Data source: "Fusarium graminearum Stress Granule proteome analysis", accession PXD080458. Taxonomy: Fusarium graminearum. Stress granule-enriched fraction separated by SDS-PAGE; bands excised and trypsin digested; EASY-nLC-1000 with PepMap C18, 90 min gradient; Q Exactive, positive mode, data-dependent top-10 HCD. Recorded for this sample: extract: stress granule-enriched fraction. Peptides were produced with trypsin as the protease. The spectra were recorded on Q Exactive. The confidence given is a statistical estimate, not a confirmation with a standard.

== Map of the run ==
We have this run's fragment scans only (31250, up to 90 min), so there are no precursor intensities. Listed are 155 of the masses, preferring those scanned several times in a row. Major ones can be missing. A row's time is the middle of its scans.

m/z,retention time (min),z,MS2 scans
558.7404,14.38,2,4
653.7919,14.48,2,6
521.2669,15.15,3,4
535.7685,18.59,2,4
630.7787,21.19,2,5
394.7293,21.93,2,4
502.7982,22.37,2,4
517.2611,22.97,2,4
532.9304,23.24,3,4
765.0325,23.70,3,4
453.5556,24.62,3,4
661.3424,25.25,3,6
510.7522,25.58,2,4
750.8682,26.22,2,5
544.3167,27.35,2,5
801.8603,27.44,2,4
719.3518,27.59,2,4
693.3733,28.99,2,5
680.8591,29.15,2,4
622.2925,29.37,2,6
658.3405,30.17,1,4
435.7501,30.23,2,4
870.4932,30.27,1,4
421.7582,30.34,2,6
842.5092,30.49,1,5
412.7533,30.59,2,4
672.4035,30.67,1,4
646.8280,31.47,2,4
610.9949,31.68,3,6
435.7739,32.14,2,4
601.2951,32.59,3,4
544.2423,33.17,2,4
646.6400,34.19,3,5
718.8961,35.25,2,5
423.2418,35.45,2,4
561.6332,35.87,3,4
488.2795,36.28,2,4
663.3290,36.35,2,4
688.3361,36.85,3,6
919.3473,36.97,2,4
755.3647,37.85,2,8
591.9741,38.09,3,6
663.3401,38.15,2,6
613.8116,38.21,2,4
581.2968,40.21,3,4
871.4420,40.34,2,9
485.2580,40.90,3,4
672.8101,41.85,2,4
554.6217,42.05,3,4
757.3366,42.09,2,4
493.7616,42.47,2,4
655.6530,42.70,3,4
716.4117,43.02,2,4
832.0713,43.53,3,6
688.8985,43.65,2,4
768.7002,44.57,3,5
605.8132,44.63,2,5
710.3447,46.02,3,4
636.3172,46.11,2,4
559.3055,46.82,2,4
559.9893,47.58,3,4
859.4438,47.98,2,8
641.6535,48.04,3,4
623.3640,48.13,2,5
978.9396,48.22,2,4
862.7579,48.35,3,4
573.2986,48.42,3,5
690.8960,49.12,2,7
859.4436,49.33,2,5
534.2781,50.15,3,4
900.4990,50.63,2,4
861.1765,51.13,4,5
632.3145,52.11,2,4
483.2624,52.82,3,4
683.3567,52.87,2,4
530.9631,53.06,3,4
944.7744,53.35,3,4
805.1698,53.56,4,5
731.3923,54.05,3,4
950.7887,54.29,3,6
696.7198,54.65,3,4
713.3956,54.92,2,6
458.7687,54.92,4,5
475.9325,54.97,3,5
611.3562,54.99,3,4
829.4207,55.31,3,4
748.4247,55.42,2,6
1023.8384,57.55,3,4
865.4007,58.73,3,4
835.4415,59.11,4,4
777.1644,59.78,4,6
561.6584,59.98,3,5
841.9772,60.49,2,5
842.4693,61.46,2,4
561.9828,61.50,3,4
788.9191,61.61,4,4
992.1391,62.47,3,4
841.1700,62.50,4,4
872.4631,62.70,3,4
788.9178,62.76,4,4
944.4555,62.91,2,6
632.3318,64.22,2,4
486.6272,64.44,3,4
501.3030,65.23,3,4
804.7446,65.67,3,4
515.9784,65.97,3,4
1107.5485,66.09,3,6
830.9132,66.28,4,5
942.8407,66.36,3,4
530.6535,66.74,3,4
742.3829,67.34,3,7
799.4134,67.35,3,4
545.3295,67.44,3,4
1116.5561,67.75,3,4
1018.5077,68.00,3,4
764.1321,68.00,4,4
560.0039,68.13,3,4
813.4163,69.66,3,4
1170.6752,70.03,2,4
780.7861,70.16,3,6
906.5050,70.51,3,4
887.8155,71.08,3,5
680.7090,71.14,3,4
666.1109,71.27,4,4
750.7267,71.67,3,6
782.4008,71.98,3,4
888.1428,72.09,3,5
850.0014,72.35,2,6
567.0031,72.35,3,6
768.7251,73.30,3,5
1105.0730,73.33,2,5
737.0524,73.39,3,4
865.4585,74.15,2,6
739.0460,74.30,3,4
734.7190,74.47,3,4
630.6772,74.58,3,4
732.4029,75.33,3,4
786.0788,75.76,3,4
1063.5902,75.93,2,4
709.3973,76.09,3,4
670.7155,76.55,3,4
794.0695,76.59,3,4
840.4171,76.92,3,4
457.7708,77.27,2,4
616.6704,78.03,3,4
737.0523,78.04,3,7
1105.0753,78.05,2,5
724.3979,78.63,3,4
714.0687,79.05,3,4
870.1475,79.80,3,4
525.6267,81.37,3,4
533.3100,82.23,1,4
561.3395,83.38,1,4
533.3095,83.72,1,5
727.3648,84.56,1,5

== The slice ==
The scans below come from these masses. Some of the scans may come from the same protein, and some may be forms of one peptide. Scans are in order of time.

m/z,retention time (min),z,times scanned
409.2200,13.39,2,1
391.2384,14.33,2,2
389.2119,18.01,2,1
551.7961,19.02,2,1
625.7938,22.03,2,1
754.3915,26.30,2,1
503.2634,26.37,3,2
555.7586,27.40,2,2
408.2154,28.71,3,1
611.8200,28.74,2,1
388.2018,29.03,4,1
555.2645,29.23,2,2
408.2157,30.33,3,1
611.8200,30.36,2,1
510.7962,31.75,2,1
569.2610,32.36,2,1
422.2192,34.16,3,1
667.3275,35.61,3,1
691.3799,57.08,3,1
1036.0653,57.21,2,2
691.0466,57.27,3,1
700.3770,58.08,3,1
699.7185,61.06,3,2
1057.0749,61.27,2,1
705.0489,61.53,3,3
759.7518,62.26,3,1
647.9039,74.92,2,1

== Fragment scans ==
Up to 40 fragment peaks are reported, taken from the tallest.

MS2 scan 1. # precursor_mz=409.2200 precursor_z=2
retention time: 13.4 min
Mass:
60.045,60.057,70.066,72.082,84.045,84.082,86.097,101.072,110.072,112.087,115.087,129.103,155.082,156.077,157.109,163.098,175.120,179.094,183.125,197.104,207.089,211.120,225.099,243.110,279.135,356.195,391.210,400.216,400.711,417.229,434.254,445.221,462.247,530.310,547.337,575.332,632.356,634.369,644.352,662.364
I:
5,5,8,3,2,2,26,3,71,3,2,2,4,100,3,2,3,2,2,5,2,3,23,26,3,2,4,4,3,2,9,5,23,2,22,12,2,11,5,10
Top candidate: RAYAISH
Confidence: 99%
Source protein: 40S ribosomal protein S4 (FUG_LOCUS55317, A0A4E9D9E9, Gibberella zeae)
Labelled peaks: y1 156.077; y2 243.110; y3 356.195; b3 391.210; b4 462.247; b5 575.332; b6 662.364; y2-H2O 225.099; b2-NH3 211.120; b4-NH3 445.221; b6-H2O 644.352; a4 434.254; a5 547.337; a6 634.369; precursor-H2O(2+) 400.216; precursor-NH3(2+) 400.711; Imm-S 60.045; Imm-L/I 86.097; Imm-H 110.072; Imm-R-NH3 112.087

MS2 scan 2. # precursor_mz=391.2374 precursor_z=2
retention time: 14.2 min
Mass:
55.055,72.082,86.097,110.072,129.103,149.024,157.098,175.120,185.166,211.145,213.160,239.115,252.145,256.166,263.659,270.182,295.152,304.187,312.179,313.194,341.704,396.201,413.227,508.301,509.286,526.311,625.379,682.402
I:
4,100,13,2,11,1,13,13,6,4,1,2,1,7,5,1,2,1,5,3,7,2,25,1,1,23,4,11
Top candidate: VGVITHR
Confidence: 99%
Source protein: 40S ribosomal protein S4 (FUG_LOCUS55317, A0A4E9D9E9, Gibberella zeae)
Labelled peaks: y1 175.120; y2 312.179; y3 413.227; y4 526.311; y4(2+) 263.659; y5 625.379; y5(2+) 313.194; y6 682.402; y6(2+) 341.704; b2 157.098; b3 256.166; y2-NH3 295.152; y3-NH3 396.201; y4-H2O 508.301; y4-NH3 509.286; a2 129.103; internal-VI-CO 185.166; internal-VI 213.160; internal-TH 239.115; internal-GVI 270.182; Imm-V 72.082; Imm-L/I 86.097; Imm-H 110.072

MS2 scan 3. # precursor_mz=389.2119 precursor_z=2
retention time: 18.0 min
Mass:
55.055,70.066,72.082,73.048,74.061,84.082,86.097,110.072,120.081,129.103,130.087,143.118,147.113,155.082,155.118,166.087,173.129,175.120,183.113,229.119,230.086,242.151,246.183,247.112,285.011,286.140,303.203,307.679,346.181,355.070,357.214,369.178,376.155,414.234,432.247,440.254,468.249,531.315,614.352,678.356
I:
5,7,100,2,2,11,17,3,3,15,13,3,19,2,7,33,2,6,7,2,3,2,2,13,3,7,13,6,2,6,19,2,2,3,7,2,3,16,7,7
Top candidate: no confident match

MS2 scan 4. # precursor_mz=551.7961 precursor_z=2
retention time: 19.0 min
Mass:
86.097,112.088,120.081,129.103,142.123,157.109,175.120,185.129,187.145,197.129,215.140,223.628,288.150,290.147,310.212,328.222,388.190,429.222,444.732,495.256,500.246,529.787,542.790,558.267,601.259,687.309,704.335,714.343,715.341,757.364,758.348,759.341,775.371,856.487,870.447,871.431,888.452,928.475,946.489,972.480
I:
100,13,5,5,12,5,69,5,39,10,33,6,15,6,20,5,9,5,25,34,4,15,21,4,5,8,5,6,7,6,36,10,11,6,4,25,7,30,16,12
Top candidate: LTIAEERDR
Confidence: 99%
Source protein: 40S ribosomal protein S4 (FUG_LOCUS55317, A0A4E9D9E9, Gibberella zeae)
Labelled peaks: y1 175.120; y2 290.147; y4(2+) 288.150; y5 704.335; y6 775.371; y6(2+) 388.190; y7 888.452; y7(2+) 444.732; y8(2+) 495.256; b2 215.140; b3 328.222; b8 928.475; y1-H2O 157.109; y3-NH3 429.222; y4-NH3 558.267; y5-NH3 687.309; y6-H2O 757.364; y6-NH3 758.348; y7-H2O 870.447; y7-NH3 871.431; y8-NH3 972.480; b2-H2O 197.129; b3-H2O 310.212; a2 187.145; precursor-H2O(2+) 542.790; internal-IA 185.129; Imm-L/I 86.097; Imm-R-NH3 112.088

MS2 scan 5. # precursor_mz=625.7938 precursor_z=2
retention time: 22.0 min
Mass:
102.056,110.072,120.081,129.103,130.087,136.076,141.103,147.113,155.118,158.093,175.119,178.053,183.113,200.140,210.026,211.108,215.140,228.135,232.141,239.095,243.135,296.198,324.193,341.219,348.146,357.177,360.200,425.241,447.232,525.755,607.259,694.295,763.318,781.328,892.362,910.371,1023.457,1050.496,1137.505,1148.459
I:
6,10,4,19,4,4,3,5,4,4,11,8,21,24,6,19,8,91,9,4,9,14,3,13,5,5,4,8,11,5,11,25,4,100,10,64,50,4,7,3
Top candidate: LNLESSC[+57.0215]SQGR
Confidence: 99%
Source protein: Translation initiation factor eIF2B subunit gamma (FUG_LOCUS289809, A0A2H3GB75, Gibberella zeae)
Labelled peaks: y1 175.119; y2 232.141; y3 360.200; y4 447.232; y5 607.259; y6 694.295; y7 781.328; y8 910.371; y9 1023.457; y10 1137.505; b2 228.135; b3 341.219; y1-NH3 158.093; y7-H2O 763.318; y8-H2O 892.362; b2-NH3 211.108; b3-NH3 324.193; a2 200.140; internal-LE-CO 215.140; internal-LE 243.135; internal-NLE 357.177; Imm-E 102.056

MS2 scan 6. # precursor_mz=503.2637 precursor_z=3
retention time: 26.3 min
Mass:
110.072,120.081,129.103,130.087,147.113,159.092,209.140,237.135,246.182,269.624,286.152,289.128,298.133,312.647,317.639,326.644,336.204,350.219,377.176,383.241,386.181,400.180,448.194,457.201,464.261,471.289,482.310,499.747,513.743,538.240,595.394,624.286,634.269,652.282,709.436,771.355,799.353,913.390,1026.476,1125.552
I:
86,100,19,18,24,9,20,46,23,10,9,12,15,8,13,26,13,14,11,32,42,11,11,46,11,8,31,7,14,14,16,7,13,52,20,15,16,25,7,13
Top candidate: ERHDGGFNIVHVK
Confidence: 99%
Source protein: 40S ribosomal protein S4 (FUG_LOCUS55317, A0A4E9D9E9, Gibberella zeae)
Labelled peaks: y1 147.113; y2 246.182; y3 383.241; y4 482.310; y5 595.394; y6 709.436; b2 286.152; b4 538.240; b4(2+) 269.624; b5(2+) 298.133; b6 652.282; b6(2+) 326.644; b7 799.353; b7(2+) 400.180; b8 913.390; b8(2+) 457.201; b9 1026.476; b9(2+) 513.743; b10 1125.552; y1-H2O 129.103; y1-NH3 130.087; b5-H2O(2+) 289.128; b6-H2O 634.269; b6-H2O(2+) 317.639; b8-H2O(2+) 448.194; a6 624.286; a7 771.355; internal-VH-CO 209.140; internal-VH 237.135; internal-VHV 336.204; internal-IVH 350.219; internal-NIVH 464.261; Imm-H 110.072; Imm-F 120.081

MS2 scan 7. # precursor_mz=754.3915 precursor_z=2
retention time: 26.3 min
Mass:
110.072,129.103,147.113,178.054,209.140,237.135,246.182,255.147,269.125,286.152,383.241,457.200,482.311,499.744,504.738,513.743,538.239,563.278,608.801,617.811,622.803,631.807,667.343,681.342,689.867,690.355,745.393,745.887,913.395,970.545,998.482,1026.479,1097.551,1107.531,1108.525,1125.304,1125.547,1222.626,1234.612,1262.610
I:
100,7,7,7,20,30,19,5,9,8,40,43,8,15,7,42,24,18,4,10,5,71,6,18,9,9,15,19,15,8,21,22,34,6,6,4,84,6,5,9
The same neutral mass as scan 6, in a different charge state and at about the same time. The peaks in common include scan 6's b8(2+), b9, b9(2+), b10, y1, y2, y3 and y4.
Top candidate: ERHDGGFNIVHVK
Confidence: 99%
Source protein: 40S ribosomal protein S4 (FUG_LOCUS55317, A0A4E9D9E9, Gibberella zeae)
Labelled peaks: y1 147.113; y2 246.182; y3 383.241; y4 482.311; y9 970.545; y11 1222.626; y12(2+) 689.867; b2 286.152; b4 538.239; b8 913.395; b8(2+) 457.200; b9 1026.479; b9(2+) 513.743; b10 1125.547; b10(2+) 563.278; b11 1262.610; b11(2+) 631.807; b12(2+) 681.342; y1-H2O 129.103; b2-NH3 269.125; b9-H2O(2+) 504.738; b10-H2O 1107.531; b10-NH3 1108.525; b11-H2O(2+) 622.803; a9 998.482; a10 1097.551; a11 1234.612; precursor-H2O(2+) 745.393; precursor-NH3(2+) 745.887; internal-VH-CO 209.140; internal-VH 237.135; Imm-H 110.072

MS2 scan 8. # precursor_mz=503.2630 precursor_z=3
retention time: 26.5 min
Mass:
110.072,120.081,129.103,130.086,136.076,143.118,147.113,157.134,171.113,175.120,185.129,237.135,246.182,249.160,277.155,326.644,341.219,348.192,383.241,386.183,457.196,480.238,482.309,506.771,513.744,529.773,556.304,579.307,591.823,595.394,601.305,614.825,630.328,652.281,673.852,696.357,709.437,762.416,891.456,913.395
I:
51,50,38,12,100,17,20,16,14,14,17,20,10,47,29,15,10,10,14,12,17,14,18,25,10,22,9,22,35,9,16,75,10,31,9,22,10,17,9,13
The same neutral mass as scan 7, in a different charge state and at about the same time. The peaks in common include that scan's b8, b8(2+), b9(2+), y1, y2, y3 and y4.
Top candidate: ERHDGGFNIVHVK
Confidence: 99%
Source protein: 40S ribosomal protein S4 (FUG_LOCUS55317, A0A4E9D9E9, Gibberella zeae)
Labelled peaks: y1 147.113; y2 246.182; y3 383.241; y4 482.309; y5 595.394; y6 709.437; b6 652.281; b6(2+) 326.644; b8 913.395; b8(2+) 457.196; b9(2+) 513.744; y1-H2O 129.103; y1-NH3 130.086; Imm-H 110.072; Imm-F 120.081

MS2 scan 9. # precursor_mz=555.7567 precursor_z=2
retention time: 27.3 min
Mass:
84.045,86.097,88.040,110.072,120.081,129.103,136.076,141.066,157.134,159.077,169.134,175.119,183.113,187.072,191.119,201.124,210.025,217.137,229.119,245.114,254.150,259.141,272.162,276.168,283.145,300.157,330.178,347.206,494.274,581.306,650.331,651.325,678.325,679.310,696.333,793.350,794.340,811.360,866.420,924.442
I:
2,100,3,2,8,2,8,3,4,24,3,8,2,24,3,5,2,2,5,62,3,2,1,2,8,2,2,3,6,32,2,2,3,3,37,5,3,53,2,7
Top candidate: DAIDN[+0.9840]SFATR
Confidence: 99%
Source protein: 40S ribosomal protein S4 (FUG_LOCUS55317, A0A4E9D9E9, Gibberella zeae)
Labelled peaks: y1 175.119; y2 276.168; y3 347.206; y4 494.274; y5 581.306; y6 696.333; y7 811.360; y8 924.442; b2 187.072; b3 300.157; y2-NH3 259.141; y3-NH3 330.178; y6-H2O 678.325; y6-NH3 679.310; y7-H2O 793.350; y7-NH3 794.340; a1 88.040; a2 159.077; a3 272.162; internal-ID-CO 201.124; internal-ID 229.119; Imm-L/I 86.097; Imm-F 120.081

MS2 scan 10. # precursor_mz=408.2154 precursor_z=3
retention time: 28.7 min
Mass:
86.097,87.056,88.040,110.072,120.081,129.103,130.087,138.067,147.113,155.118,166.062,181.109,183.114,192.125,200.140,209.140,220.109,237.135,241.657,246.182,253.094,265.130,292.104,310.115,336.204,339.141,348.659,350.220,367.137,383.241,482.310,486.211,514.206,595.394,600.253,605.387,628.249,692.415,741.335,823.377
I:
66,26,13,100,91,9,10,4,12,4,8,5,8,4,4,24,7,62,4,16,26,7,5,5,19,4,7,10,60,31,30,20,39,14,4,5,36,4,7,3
Relative to scan 8, the neutral mass is about 285.14 Da lighter. Shared peaks include that scan's y1, y2, y3, y4 and y5. Shifted by that mass: scan 8's b6 to 367.137 (b4 here), b8 to 628.249 (b6 here).
Top candidate: HDGGFNIVHVK
Confidence: 99%
Source protein: 40S ribosomal protein S4 (FUG_LOCUS55317, A0A4E9D9E9, Gibberella zeae)
Labelled peaks: y1 147.113; y2 246.182; y3 383.241; y3(2+) 192.125; y4 482.310; y4(2+) 241.657; y5 595.394; b2 253.094; b3 310.115; b4 367.137; b5 514.206; b6 628.249; b7 741.335; y1-H2O 129.103; y1-NH3 130.087; y6-NH3 692.415; b3-H2O 292.104; b8-NH3 823.377; a4 339.141; a5 486.211; a6 600.253; internal-VH-CO 209.140; internal-VH 237.135; internal-VHV 336.204; internal-IVH 350.220; Imm-L/I 86.097; Imm-N 87.056; Imm-D 88.040; Imm-H 110.072; Imm-F 120.081

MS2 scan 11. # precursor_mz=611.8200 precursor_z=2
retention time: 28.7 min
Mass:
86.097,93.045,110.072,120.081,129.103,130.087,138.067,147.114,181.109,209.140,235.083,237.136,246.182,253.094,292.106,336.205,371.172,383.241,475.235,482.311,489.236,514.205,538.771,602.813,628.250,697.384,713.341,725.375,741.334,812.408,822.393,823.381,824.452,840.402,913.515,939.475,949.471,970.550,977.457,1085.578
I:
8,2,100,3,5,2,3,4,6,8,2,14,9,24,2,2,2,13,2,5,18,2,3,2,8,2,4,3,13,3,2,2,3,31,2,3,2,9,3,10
The same neutral mass as scan 10, in a different charge state and at about the same time. Shared peaks include that scan's b2, b5, b6, b7, y1, y2, y3 and y4.
Top candidate: HDGGFNIVHVK
Confidence: 99%
Source protein: 40S ribosomal protein S4 (FUG_LOCUS55317, A0A4E9D9E9, Gibberella zeae)
Labelled peaks: y1 147.114; y2 246.182; y3 383.241; y4 482.311; y9 970.550; y10 1085.578; b2 253.094; b5 514.205; b6 628.250; b7 741.334; b7(2+) 371.172; b8 840.402; b9 977.457; b9(2+) 489.236; b10(2+) 538.771; y1-H2O 129.103; y1-NH3 130.087; b2-H2O 235.083; b3-H2O 292.106; b8-H2O 822.393; b8-NH3 823.381; a7 713.341; a8 812.408; a9 949.471; precursor-H2O(2+) 602.813; internal-VH-CO 209.140; internal-VH 237.136; internal-VHV 336.205; Imm-L/I 86.097; Imm-H 110.072; Imm-F 120.081

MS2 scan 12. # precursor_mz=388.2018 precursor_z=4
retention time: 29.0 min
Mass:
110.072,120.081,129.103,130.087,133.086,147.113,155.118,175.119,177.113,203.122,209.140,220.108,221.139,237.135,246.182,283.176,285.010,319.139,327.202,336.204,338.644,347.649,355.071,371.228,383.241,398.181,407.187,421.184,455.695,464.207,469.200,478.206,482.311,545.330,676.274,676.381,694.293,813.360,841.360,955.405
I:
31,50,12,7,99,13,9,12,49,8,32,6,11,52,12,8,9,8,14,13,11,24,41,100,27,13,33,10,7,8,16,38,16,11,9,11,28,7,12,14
Against scan 6, the neutral mass is about 42.01 Da heavier. Shared peaks include that scan's y1, y2, y3 and y4. Shifted by that mass, divided by the ion's charge: scan 6's b5(2+) to 319.139, b6 to 694.293, b6(2+) to 347.649, b7 to 841.360, b7(2+) to 421.184.
Top candidate: [+42.0106]-ERHDGGFNIVHVK
Confidence: 75%
Next best: other (25%)
Source protein: 40S ribosomal protein S4 (FUG_LOCUS55317, A0A4E9D9E9, Gibberella zeae), if the peptide is right
Labelled peaks: y1 147.113; y2 246.182; y3 383.241; y4 482.311; b5(2+) 319.139; b6 694.293; b6(2+) 347.649; b7 841.360; b7(2+) 421.184; b8 955.405; b8(2+) 478.206; y1-H2O 129.103; y1-NH3 130.087; b6-H2O(2+) 338.644; b8-H2O(2+) 469.200; internal-NIV 327.202; internal-VHV 336.204; Imm-H 110.072; Imm-F 120.081

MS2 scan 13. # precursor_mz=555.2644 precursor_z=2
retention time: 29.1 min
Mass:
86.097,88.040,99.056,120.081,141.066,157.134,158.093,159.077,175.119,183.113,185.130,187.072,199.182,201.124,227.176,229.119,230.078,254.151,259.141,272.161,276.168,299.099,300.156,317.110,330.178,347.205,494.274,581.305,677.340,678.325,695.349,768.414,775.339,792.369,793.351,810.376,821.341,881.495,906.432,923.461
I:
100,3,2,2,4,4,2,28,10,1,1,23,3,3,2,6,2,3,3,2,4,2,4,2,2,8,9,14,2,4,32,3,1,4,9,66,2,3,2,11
Against scan 9, this peptide measures about 0.98 Da lighter. The peaks in common include scan 9's b2, b3, y1, y2, y3, y4 and y5. Shifted by that mass: that scan's y6 to 695.349, y7 to 810.376, y8 to 923.461.
Top candidate: DAIDNSFATR
Confidence: 99%
Source protein: 40S ribosomal protein S4 (FUG_LOCUS55317, A0A4E9D9E9, Gibberella zeae)
Labelled peaks: y1 175.119; y2 276.168; y3 347.205; y4 494.274; y5 581.305; y6 695.349; y7 810.376; y8 923.461; b2 187.072; b3 300.156; y1-NH3 158.093; y2-NH3 259.141; y3-NH3 330.178; y6-H2O 677.340; y6-NH3 678.325; y7-H2O 792.369; y7-NH3 793.351; y8-NH3 906.432; a1 88.040; a2 159.077; a3 272.161; internal-AI-CO 157.134; internal-AI 185.130; internal-ID-CO 201.124; internal-ID 229.119; internal-DN 230.078; internal-DNS-H2O 299.099; internal-DNS 317.110; Imm-L/I 86.097; Imm-F 120.081

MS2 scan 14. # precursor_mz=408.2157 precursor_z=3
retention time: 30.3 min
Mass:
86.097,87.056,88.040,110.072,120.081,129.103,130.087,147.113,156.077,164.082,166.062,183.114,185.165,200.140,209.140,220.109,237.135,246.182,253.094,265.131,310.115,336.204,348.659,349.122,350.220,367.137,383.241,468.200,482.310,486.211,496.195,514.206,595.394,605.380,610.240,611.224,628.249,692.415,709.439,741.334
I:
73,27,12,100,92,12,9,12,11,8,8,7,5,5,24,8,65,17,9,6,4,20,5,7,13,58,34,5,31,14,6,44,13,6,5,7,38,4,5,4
The same neutral mass as scan 11, at another charge, but 2 min later. Shared peaks include scan 11's b2, b5, b6, b7, y1, y2, y3 and y4.
Top candidate: HDGGFNIVHVK
Confidence: 99%
Source protein: 40S ribosomal protein S4 (FUG_LOCUS55317, A0A4E9D9E9, Gibberella zeae)
Labelled peaks: y1 147.113; y2 246.182; y3 383.241; y4 482.310; y5 595.394; y6 709.439; b2 253.094; b3 310.115; b4 367.137; b5 514.206; b6 628.249; b7 741.334; y1-H2O 129.103; y1-NH3 130.087; y6-NH3 692.415; b5-H2O 496.195; b6-H2O 610.240; b6-NH3 611.224; a5 486.211; internal-VH-CO 209.140; internal-VH 237.135; internal-VHV 336.204; internal-IVH 350.220; Imm-L/I 86.097; Imm-N 87.056; Imm-D 88.040; Imm-H 110.072; Imm-F 120.081

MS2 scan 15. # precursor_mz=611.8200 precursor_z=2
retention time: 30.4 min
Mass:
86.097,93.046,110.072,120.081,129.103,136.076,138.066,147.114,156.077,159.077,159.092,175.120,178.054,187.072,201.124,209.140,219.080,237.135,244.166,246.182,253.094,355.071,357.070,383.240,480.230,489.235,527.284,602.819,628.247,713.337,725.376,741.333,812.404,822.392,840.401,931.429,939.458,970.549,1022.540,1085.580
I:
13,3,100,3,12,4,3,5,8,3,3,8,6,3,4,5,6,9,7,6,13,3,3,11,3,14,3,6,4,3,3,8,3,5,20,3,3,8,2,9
Same precursor as scan 11, but 2 min later. Recurring here: scan 11's b7, b8, b9(2+), y1, y2, y3, y9 and y10.
Top candidate: HDGGFNIVHVK
Confidence: 99%
Source protein: 40S ribosomal protein S4 (FUG_LOCUS55317, A0A4E9D9E9, Gibberella zeae)
Labelled peaks: y1 147.114; y2 246.182; y3 383.240; y9 970.549; y10 1085.580; b2 253.094; b6 628.247; b7 741.333; b8 840.401; b9(2+) 489.235; y1-H2O 129.103; b8-H2O 822.392; b9-H2O(2+) 480.230; a7 713.337; a8 812.404; precursor-H2O(2+) 602.819; internal-VH-CO 209.140; internal-VH 237.135; Imm-L/I 86.097; Imm-H 110.072; Imm-F 120.081

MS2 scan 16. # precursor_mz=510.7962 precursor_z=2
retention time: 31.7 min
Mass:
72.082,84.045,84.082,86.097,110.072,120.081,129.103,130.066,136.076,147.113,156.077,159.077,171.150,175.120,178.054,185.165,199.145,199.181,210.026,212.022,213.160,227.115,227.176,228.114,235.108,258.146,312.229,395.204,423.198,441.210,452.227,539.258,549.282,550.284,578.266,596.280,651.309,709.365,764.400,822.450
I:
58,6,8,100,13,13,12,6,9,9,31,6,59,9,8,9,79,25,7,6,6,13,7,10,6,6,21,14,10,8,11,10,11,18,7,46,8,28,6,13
Top candidate: no peptide assigned

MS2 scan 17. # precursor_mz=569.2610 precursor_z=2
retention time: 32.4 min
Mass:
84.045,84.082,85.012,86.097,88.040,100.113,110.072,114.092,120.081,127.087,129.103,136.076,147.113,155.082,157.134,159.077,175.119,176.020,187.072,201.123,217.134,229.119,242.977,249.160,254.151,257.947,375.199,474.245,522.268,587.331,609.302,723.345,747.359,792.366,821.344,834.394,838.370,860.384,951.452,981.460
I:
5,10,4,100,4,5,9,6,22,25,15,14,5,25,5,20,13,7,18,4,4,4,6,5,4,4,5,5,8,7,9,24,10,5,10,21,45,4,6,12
Against scan 13, this peptide measures about 27.99 Da heavier. Recurring here: scan 13's b2 and y1. Shifted by that mass: scan 13's y3 to 375.199, y4 to 522.268, y5 to 609.302, y6 to 723.345, y7 to 838.370.
Top candidate: DAIDNSFAT[+27.9949]R
Confidence: 85%
Next best: other (15%)
Source protein: 40S ribosomal protein S4 (FUG_LOCUS55317, A0A4E9D9E9, Gibberella zeae)
Labelled peaks: y1 175.119; y3 375.199; y4 522.268; y5 609.302; y6 723.345; y7 838.370; y8 951.452; b2 187.072; y7-NH3 821.344; a1 88.040; a2 159.077; internal-ID-CO 201.123; internal-ID 229.119; Imm-L/I 86.097; Imm-F 120.081

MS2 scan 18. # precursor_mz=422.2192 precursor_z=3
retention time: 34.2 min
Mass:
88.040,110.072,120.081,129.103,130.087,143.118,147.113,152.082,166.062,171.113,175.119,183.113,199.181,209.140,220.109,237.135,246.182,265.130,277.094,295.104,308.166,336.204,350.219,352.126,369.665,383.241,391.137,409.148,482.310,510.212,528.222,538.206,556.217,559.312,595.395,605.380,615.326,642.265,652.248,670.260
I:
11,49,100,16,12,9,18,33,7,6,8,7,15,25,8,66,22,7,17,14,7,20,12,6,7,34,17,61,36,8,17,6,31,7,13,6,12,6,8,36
Relative to scan 11, this peptide measures about 42.01 Da heavier. The peaks in common include scan 11's y1, y2, y3 and y4. Moved by the same mass: that scan's b2 to 295.104, b5 to 556.217, b6 to 670.260.
Top candidate: [+42.0106]-HDGGFNIVHVK
Confidence: 90%
Source protein: 40S ribosomal protein S4 (FUG_LOCUS55317, A0A4E9D9E9, Gibberella zeae)
Labelled peaks: y1 147.113; y2 246.182; y3 383.241; y4 482.310; y5 595.395; b2 295.104; b3 352.126; b4 409.148; b5 556.217; b6 670.260; y1-H2O 129.103; y1-NH3 130.087; b2-H2O 277.094; b4-H2O 391.137; b5-H2O 538.206; b6-H2O 652.248; a1 152.082; a5 528.222; a6 642.265; internal-VH-CO 209.140; internal-VH 237.135; internal-VHV 336.204; internal-IVH 350.219; Imm-D 88.040; Imm-H 110.072; Imm-F 120.081

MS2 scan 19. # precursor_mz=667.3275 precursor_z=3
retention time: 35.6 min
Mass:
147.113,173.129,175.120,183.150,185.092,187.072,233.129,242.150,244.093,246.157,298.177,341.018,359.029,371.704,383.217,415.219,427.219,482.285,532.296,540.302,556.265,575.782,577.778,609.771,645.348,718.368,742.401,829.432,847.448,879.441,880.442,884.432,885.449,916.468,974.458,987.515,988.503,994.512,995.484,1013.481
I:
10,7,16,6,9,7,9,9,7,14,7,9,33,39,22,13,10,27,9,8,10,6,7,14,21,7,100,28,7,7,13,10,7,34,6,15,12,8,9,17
Top candidate: LPSLEETGGEASSPYVHAR
Confidence: 99%
Source protein: Translation initiation factor eIF2B subunit gamma (FUG_LOCUS289809, A0A2H3GB75, Gibberella zeae)
Labelled peaks: y1 175.120; y2 246.157; y3 383.217; y4 482.285; y5 645.348; y6 742.401; y6(2+) 371.704; y7 829.432; y7(2+) 415.219; y8 916.468; b3 298.177; b5 540.302; b9 884.432; b10 1013.481; y4-NH3(2+) 233.129; a2 183.150; internal-PS 185.092; internal-GE 187.072; internal-GGE 244.093; internal-PSLE 427.219; internal-PSLEE 556.265

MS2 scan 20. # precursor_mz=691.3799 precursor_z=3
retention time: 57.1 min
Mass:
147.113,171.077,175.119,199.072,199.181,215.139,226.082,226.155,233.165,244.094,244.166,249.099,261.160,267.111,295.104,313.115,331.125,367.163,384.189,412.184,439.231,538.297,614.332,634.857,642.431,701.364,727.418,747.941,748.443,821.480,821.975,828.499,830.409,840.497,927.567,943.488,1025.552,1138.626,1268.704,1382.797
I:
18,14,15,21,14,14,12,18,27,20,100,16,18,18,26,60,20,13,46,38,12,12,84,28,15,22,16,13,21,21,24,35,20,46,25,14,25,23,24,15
Top candidate: ESNVFIIGQDKPWISLPK at M+1
Confidence: 90%
Source protein: 40S ribosomal protein S4 (FUG_LOCUS55317, A0A4E9D9E9, Gibberella zeae)
Labelled peaks: y1 147.113; y2 244.166; y7 840.497; y11 1268.704; y11(2+) 634.857; y13(2+) 747.941; y14(2+) 821.480; b3 331.125; y2-H2O 226.155; b2-H2O 199.072; b3-H2O 313.115; b4-H2O 412.184; y13(2+) iso1 748.443; y14(2+) iso1 821.975

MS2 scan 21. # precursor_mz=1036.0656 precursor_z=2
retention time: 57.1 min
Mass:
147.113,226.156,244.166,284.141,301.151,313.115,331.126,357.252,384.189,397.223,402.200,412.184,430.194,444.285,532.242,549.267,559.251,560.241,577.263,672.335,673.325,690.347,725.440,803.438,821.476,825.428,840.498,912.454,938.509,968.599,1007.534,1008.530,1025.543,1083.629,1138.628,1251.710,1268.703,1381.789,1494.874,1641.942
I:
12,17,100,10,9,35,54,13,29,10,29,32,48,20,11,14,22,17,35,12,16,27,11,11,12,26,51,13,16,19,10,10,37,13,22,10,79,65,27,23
Top candidate: ESNVFIIGQDKPWISLPK
Confidence: 99%
Source protein: 40S ribosomal protein S4 (FUG_LOCUS55317, A0A4E9D9E9, Gibberella zeae)
Labelled peaks: y1 147.113; y2 244.166; y3 357.252; y4 444.285; y7 840.498; y8 968.599; y9 1083.629; y11 1268.703; y12 1381.789; y13 1494.874; y14 1641.942; y14(2+) 821.476; b3 331.126; b4 430.194; b5 577.263; b6 690.347; b7 803.438; y2-H2O 226.156; y6-H2O 725.440; b3-H2O 313.115; b4-H2O 412.184; b5-H2O 559.251; b5-NH3 560.241; b6-H2O 672.335; b6-NH3 673.325; a4 402.200; a5 549.267; internal-PW 284.141; internal-SNV 301.151; internal-PWI 397.223

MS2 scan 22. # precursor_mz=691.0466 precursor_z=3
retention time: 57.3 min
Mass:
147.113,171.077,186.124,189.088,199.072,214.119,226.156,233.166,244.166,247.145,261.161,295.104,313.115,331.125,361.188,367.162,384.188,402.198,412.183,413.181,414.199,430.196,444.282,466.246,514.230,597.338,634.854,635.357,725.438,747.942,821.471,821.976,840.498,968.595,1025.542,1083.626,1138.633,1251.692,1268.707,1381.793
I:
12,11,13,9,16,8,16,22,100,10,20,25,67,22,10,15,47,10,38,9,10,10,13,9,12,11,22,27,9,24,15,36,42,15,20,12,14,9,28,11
Same neutral mass as scan 21, at another charge and at about the same time. Recurring here: scan 21's y2, y4, y7, y8, y9, y11, y12 and y14(2+).
Top candidate: ESNVFIIGQDKPWISLPK
Confidence: 99%
Source protein: 40S ribosomal protein S4 (FUG_LOCUS55317, A0A4E9D9E9, Gibberella zeae)
Labelled peaks: y1 147.113; y2 244.166; y4 444.282; y7 840.498; y8 968.595; y9 1083.626; y11 1268.707; y11(2+) 634.854; y12 1381.793; y13(2+) 747.942; y14(2+) 821.471; b3 331.125; b4 430.196; y2-H2O 226.156; y6-H2O 725.438; y10-H2O(2+) 597.338; y11-NH3 1251.692; b2-H2O 199.072; b3-H2O 313.115; b4-H2O 412.183; a2 189.088; a4 402.198; internal-NV-CO 186.124; internal-NV 214.119; internal-FI-CO 233.166; internal-VF 247.145; internal-FI 261.161; internal-NVF 361.188; internal-IGQD 414.199; y11(2+) iso1 635.357

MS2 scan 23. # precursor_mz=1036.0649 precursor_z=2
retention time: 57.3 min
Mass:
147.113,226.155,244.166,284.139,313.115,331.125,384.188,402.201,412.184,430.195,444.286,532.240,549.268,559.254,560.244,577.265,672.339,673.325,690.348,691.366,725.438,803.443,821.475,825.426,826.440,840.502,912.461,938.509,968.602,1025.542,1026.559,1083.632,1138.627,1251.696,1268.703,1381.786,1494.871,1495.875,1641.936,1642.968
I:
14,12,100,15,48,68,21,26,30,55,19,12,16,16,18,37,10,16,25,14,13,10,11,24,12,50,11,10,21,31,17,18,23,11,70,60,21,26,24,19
Same precursor as scan 21 and at about the same time. The peaks in common include scan 21's y7, y8, y9, y11, y12, y13, y14 and y14(2+).
Top candidate: ESNVFIIGQDKPWISLPK
Confidence: 99%
Source protein: 40S ribosomal protein S4 (FUG_LOCUS55317, A0A4E9D9E9, Gibberella zeae)
Labelled peaks: y1 147.113; y2 244.166; y4 444.286; y7 840.502; y8 968.602; y9 1083.632; y11 1268.703; y12 1381.786; y13 1494.871; y14 1641.936; y14(2+) 821.475; b3 331.125; b4 430.195; b5 577.265; b6 690.348; y2-H2O 226.155; y6-H2O 725.438; b3-H2O 313.115; b4-H2O 412.184; b5-H2O 559.254; b6-H2O 672.339; b6-NH3 673.325; a4 402.201; a5 549.268; internal-PW 284.139; y13 iso1 1495.875

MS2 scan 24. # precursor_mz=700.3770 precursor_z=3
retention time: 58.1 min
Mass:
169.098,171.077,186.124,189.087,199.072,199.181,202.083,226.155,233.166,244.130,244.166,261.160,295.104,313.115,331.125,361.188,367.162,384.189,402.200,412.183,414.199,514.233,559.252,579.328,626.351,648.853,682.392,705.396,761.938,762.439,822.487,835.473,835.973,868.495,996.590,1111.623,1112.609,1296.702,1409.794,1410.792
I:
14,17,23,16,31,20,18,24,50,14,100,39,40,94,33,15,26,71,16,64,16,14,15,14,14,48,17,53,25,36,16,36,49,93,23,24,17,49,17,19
Compared with scan 22, the neutral mass is about 27.99 Da heavier. Recurring here: that scan's b3 and y2. Moved by the same mass, divided by the ion's charge: scan 22's y7 to 868.495, y8 to 996.590, y9 to 1111.623, y11 to 1296.702, y11(2+) to 648.853.
Top candidate: ESNVFIIGQDKPWIS[+27.9949]LPK
Confidence: 85%
Next best: other (15%)
Source protein: 40S ribosomal protein S4 (FUG_LOCUS55317, A0A4E9D9E9, Gibberella zeae)
Labelled peaks: y2 244.166; y7 868.495; y8 996.590; y9 1111.623; y11 1296.702; y11(2+) 648.853; y12 1409.794; y12(2+) 705.396; y13(2+) 761.938; y14(2+) 835.473; b3 331.125; y2-H2O 226.155; b2-H2O 199.072; b3-H2O 313.115; b4-H2O 412.183; b5-H2O 559.252; a2 189.087; internal-SN 202.083; internal-FI-CO 233.166; internal-DK 244.130; internal-FI 261.160; internal-NVF 361.188; internal-IGQD 414.199; y13(2+) iso1 762.439; y14(2+) iso1 835.973; y12 iso1 1410.792

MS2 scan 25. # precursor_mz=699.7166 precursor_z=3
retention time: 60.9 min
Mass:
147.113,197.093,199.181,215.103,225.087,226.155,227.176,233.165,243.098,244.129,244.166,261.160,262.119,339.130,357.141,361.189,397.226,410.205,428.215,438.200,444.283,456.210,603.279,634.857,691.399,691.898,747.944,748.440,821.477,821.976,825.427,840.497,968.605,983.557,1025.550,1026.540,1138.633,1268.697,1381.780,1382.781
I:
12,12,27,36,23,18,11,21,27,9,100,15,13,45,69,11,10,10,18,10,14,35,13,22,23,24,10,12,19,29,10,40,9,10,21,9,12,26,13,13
Compared with scan 22, this peptide measures about 26.01 Da heavier. Recurring here: that scan's y4, y7, y8, y11, y11(2+), y12, y13(2+) and y14(2+). Moved by the same mass: that scan's b3 to 357.141, b4 to 456.210.
Top candidate: [+26.0157]-ESNVFIIGQDKPWISLPK
Confidence: 90%
Source protein: 40S ribosomal protein S4 (FUG_LOCUS55317, A0A4E9D9E9, Gibberella zeae)
Labelled peaks: y1 147.113; y2 244.166; y4 444.283; y7 840.497; y8 968.605; y11 1268.697; y11(2+) 634.857; y12 1381.780; y12(2+) 691.399; y13(2+) 747.944; y14(2+) 821.477; b2 243.098; b3 357.141; b4 456.210; b5 603.279; y2-H2O 226.155; b2-H2O 225.087; b3-H2O 339.130; b4-H2O 438.200; a2 215.103; a4 428.215; internal-II-CO 199.181; internal-II 227.176; internal-FI-CO 233.165; internal-DK 244.129; internal-FI 261.160; internal-NVF 361.189; internal-PWI 397.226; y12(2+) iso1 691.898; y13(2+) iso1 748.440; y14(2+) iso1 821.976; y12 iso1 1382.781

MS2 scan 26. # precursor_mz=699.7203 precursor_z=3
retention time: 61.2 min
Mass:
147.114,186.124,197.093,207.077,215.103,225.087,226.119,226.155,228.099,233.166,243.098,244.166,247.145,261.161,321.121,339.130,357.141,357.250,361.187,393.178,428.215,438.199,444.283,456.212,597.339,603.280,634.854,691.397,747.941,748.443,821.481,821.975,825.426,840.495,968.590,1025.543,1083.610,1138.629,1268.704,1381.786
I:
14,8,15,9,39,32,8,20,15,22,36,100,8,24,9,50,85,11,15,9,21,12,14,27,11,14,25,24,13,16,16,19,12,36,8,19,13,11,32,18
The same precursor as scan 25 and at about the same time. Shared peaks include scan 25's y7, y8, y11, y11(2+), y12, y12(2+), y13(2+) and y14(2+).
Top candidate: [+26.0157]-ESNVFIIGQDKPWISLPK
Confidence: 90%
Source protein: 40S ribosomal protein S4 (FUG_LOCUS55317, A0A4E9D9E9, Gibberella zeae)
Labelled peaks: y1 147.114; y2 244.166; y3 357.250; y4 444.283; y7 840.495; y8 968.590; y11 1268.704; y11(2+) 634.854; y12 1381.786; y12(2+) 691.397; y13(2+) 747.941; y14(2+) 821.481; b2 243.098; b3 357.141; b4 456.212; b5 603.280; y2-H2O 226.155; y10-H2O(2+) 597.339; b2-H2O 225.087; b3-H2O 339.130; b4-H2O 438.199; a2 215.103; a4 428.215; internal-FI-CO 233.166; internal-VF 247.145; internal-FI 261.161; internal-NVF 361.187; y13(2+) iso1 748.443; y14(2+) iso1 821.975

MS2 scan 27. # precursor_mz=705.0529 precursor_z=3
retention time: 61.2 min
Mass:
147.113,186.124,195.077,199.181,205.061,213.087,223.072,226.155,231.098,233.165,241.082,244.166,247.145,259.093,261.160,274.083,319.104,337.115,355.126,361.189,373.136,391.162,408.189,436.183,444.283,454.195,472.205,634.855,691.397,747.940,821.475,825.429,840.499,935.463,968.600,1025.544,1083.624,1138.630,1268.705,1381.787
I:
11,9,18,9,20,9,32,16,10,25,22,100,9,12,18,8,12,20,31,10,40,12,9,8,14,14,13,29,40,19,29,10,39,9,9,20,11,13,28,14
Compared with scan 22, the neutral mass is about 42.02 Da heavier. The peaks in common include scan 22's y7, y8, y9, y11, y11(2+), y12, y13(2+) and y14(2+). Moved by the same mass: that scan's b3 to 373.136, b4 to 472.205.
Top candidate: [+42.0106]-ESNVFIIGQDKPWISLPK
Confidence: 90%
Source protein: 40S ribosomal protein S4 (FUG_LOCUS55317, A0A4E9D9E9, Gibberella zeae)
Labelled peaks: y1 147.113; y2 244.166; y4 444.283; y7 840.499; y8 968.600; y9 1083.624; y11 1268.705; y11(2+) 634.855; y12 1381.787; y12(2+) 691.397; y13(2+) 747.940; y14(2+) 821.475; b2 259.093; b3 373.136; b4 472.205; y2-H2O 226.155; b2-H2O 241.082; b3-H2O 355.126; b4-H2O 454.195; a2 231.098; internal-FI-CO 233.165; internal-VF 247.145; internal-FI 261.160; internal-NVF 361.189

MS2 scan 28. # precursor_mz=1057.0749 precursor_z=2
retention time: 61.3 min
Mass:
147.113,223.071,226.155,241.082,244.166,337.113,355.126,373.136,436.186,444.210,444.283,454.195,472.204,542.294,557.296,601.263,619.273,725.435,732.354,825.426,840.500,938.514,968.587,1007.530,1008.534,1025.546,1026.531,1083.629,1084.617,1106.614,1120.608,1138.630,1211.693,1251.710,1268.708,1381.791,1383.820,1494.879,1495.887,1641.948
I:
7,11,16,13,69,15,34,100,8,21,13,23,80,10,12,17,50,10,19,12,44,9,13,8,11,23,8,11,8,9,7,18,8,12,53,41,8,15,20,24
The same neutral mass as scan 27, at another charge and at about the same time. Recurring here: scan 27's y1, y2, y4, y7, y8, y9, y11 and y12.
Top candidate: [+42.0106]-ESNVFIIGQDKPWISLPK
Confidence: 90%
Source protein: 40S ribosomal protein S4 (FUG_LOCUS55317, A0A4E9D9E9, Gibberella zeae)
Labelled peaks: y1 147.113; y2 244.166; y4 444.283; y7 840.500; y8 968.587; y9 1083.629; y10 1211.693; y11 1268.708; y12 1381.791; y13 1494.879; y14 1641.948; b3 373.136; b4 472.204; b5 619.273; b6 732.354; y2-H2O 226.155; y6-H2O 725.435; b2-H2O 241.082; b3-H2O 355.126; b4-H2O 454.195; b5-H2O 601.263; a4 444.210; y13 iso1 1495.887

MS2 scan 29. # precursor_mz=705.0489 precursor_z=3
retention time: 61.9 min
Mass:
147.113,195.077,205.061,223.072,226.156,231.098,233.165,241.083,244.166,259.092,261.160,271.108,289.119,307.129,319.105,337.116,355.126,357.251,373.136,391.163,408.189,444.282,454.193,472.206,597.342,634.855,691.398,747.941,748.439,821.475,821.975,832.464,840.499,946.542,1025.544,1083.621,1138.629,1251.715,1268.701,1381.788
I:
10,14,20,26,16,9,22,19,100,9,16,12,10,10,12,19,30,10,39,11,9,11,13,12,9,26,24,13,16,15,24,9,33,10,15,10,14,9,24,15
Same neutral mass as scan 28, at another charge. The peaks in common include that scan's b4, y1, y2, y4, y7, y9, y11 and y12.
Top candidate: [+42.0106]-ESNVFIIGQDKPWISLPK
Confidence: 85%
Next best: other (15%)
Source protein: 40S ribosomal protein S4 (FUG_LOCUS55317, A0A4E9D9E9, Gibberella zeae)
Labelled peaks: y1 147.113; y2 244.166; y3 357.251; y4 444.282; y7 840.499; y9 1083.621; y11 1268.701; y11(2+) 634.855; y12 1381.788; y12(2+) 691.398; y13(2+) 747.941; y14(2+) 821.475; b2 259.092; b3 373.136; b4 472.206; y2-H2O 226.156; y10-H2O(2+) 597.342; b2-H2O 241.083; b3-H2O 355.126; b4-H2O 454.193; a2 231.098; internal-FI-CO 233.165; internal-FI 261.160; y13(2+) iso1 748.439; y14(2+) iso1 821.975

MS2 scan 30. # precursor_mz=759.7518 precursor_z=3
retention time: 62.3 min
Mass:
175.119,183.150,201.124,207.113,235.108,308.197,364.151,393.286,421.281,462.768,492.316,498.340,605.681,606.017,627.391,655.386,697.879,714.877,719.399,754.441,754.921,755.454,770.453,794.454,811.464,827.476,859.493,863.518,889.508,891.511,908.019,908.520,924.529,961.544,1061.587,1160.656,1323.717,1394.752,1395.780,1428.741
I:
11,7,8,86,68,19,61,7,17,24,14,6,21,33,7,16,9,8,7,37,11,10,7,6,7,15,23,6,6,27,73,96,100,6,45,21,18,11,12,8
Top candidate: SFEVPPIIAYVHPGGGSAPLIR
Confidence: 99%
Source protein: Translation initiation factor eIF2B subunit gamma (FUG_LOCUS289809, A0A2H3GB75, Gibberella zeae)
Labelled peaks: y1 175.119; y4 498.340; y8 770.453; y9 827.476; y10 924.529; y10(2+) 462.768; y11 1061.587; y12 1160.656; y13 1323.717; y14 1394.752; y14(2+) 697.879; y17(2+) 859.493; y18(2+) 908.019; b2 235.108; b3 364.151; a2 207.113; internal-PPI 308.197; internal-PPII 421.281; internal-PPIIA 492.316; internal-PPIIAY 655.386; y18(2+) iso1 908.520

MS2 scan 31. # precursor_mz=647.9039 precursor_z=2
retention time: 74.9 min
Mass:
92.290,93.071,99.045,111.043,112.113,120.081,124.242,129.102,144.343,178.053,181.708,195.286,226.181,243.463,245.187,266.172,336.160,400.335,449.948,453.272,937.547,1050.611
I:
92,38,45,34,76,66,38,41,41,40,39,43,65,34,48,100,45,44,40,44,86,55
Top candidate: unidentified

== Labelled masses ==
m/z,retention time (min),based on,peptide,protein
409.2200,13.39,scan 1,RAYAISH,40S ribosomal protein S4 (A0A4E9D9E9)
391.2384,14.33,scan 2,VGVITHR,40S ribosomal protein S4 (A0A4E9D9E9)
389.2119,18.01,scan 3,no label,-
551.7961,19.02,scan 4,LTIAEERDR,40S ribosomal protein S4 (A0A4E9D9E9)
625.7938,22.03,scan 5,LNLESSC[+57.0215]SQGR,Translation initiation factor eIF2B subunit gamma (A0A2H3GB75)
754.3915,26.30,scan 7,ERHDGGFNIVHVK,40S ribosomal protein S4 (A0A4E9D9E9)
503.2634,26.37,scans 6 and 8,ERHDGGFNIVHVK,40S ribosomal protein S4 (A0A4E9D9E9)
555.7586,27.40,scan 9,DAIDN[+0.9840]SFATR,40S ribosomal protein S4 (A0A4E9D9E9)
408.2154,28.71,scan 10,HDGGFNIVHVK,40S ribosomal protein S4 (A0A4E9D9E9)
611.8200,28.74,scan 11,HDGGFNIVHVK,40S ribosomal protein S4 (A0A4E9D9E9)
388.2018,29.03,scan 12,[+42.0106]-ERHDGGFNIVHVK (uncertain),"40S ribosomal protein S4 (A0A4E9D9E9), if the peptide is right"
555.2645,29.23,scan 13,DAIDNSFATR,40S ribosomal protein S4 (A0A4E9D9E9)
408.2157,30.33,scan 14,HDGGFNIVHVK,40S ribosomal protein S4 (A0A4E9D9E9)
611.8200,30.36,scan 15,HDGGFNIVHVK,40S ribosomal protein S4 (A0A4E9D9E9)
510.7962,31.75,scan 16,no label,-
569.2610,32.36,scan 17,DAIDNSFAT[+27.9949]R,40S ribosomal protein S4 (A0A4E9D9E9)
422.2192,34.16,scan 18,[+42.0106]-HDGGFNIVHVK,40S ribosomal protein S4 (A0A4E9D9E9)
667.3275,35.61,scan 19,LPSLEETGGEASSPYVHAR,Translation initiation factor eIF2B subunit gamma (A0A2H3GB75)
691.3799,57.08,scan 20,ESNVFIIGQDKPWISLPK at M+1,40S ribosomal protein S4 (A0A4E9D9E9)
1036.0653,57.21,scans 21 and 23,ESNVFIIGQDKPWISLPK,40S ribosomal protein S4 (A0A4E9D9E9)
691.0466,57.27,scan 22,ESNVFIIGQDKPWISLPK,40S ribosomal protein S4 (A0A4E9D9E9)
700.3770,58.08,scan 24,ESNVFIIGQDKPWIS[+27.9949]LPK,40S ribosomal protein S4 (A0A4E9D9E9)
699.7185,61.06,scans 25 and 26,[+26.0157]-ESNVFIIGQDKPWISLPK,40S ribosomal protein S4 (A0A4E9D9E9)
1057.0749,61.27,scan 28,[+42.0106]-ESNVFIIGQDKPWISLPK,40S ribosomal protein S4 (A0A4E9D9E9)
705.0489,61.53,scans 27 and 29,[+42.0106]-ESNVFIIGQDKPWISLPK,40S ribosomal protein S4 (A0A4E9D9E9)
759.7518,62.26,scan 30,SFEVPPIIAYVHPGGGSAPLIR,Translation initiation factor eIF2B subunit gamma (A0A2H3GB75)
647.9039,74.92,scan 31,no label,-

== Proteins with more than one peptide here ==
- Scans 1, 2, 4, 6, 7, 8, 9, 10, 11, 13, 14, 15, 17, 18, 20, 21, 22, 23, 24, 25, 26, 27, 28 and 29: 7 peptides of 40S ribosomal protein S4 (FUG_LOCUS55317, A0A4E9D9E9, Gibberella zeae). These scans cover residues 832-879, 885-893 and 895-901 of its 901 residues. Scan 12 may belong here too.
- Scans 5, 19 and 30: 3 peptides of Translation initiation factor eIF2B subunit gamma (FUG_LOCUS289809, A0A2H3GB75, Gibberella zeae). These scans cover residues 299-309, 358-379 and 397-415 of its 551 residues.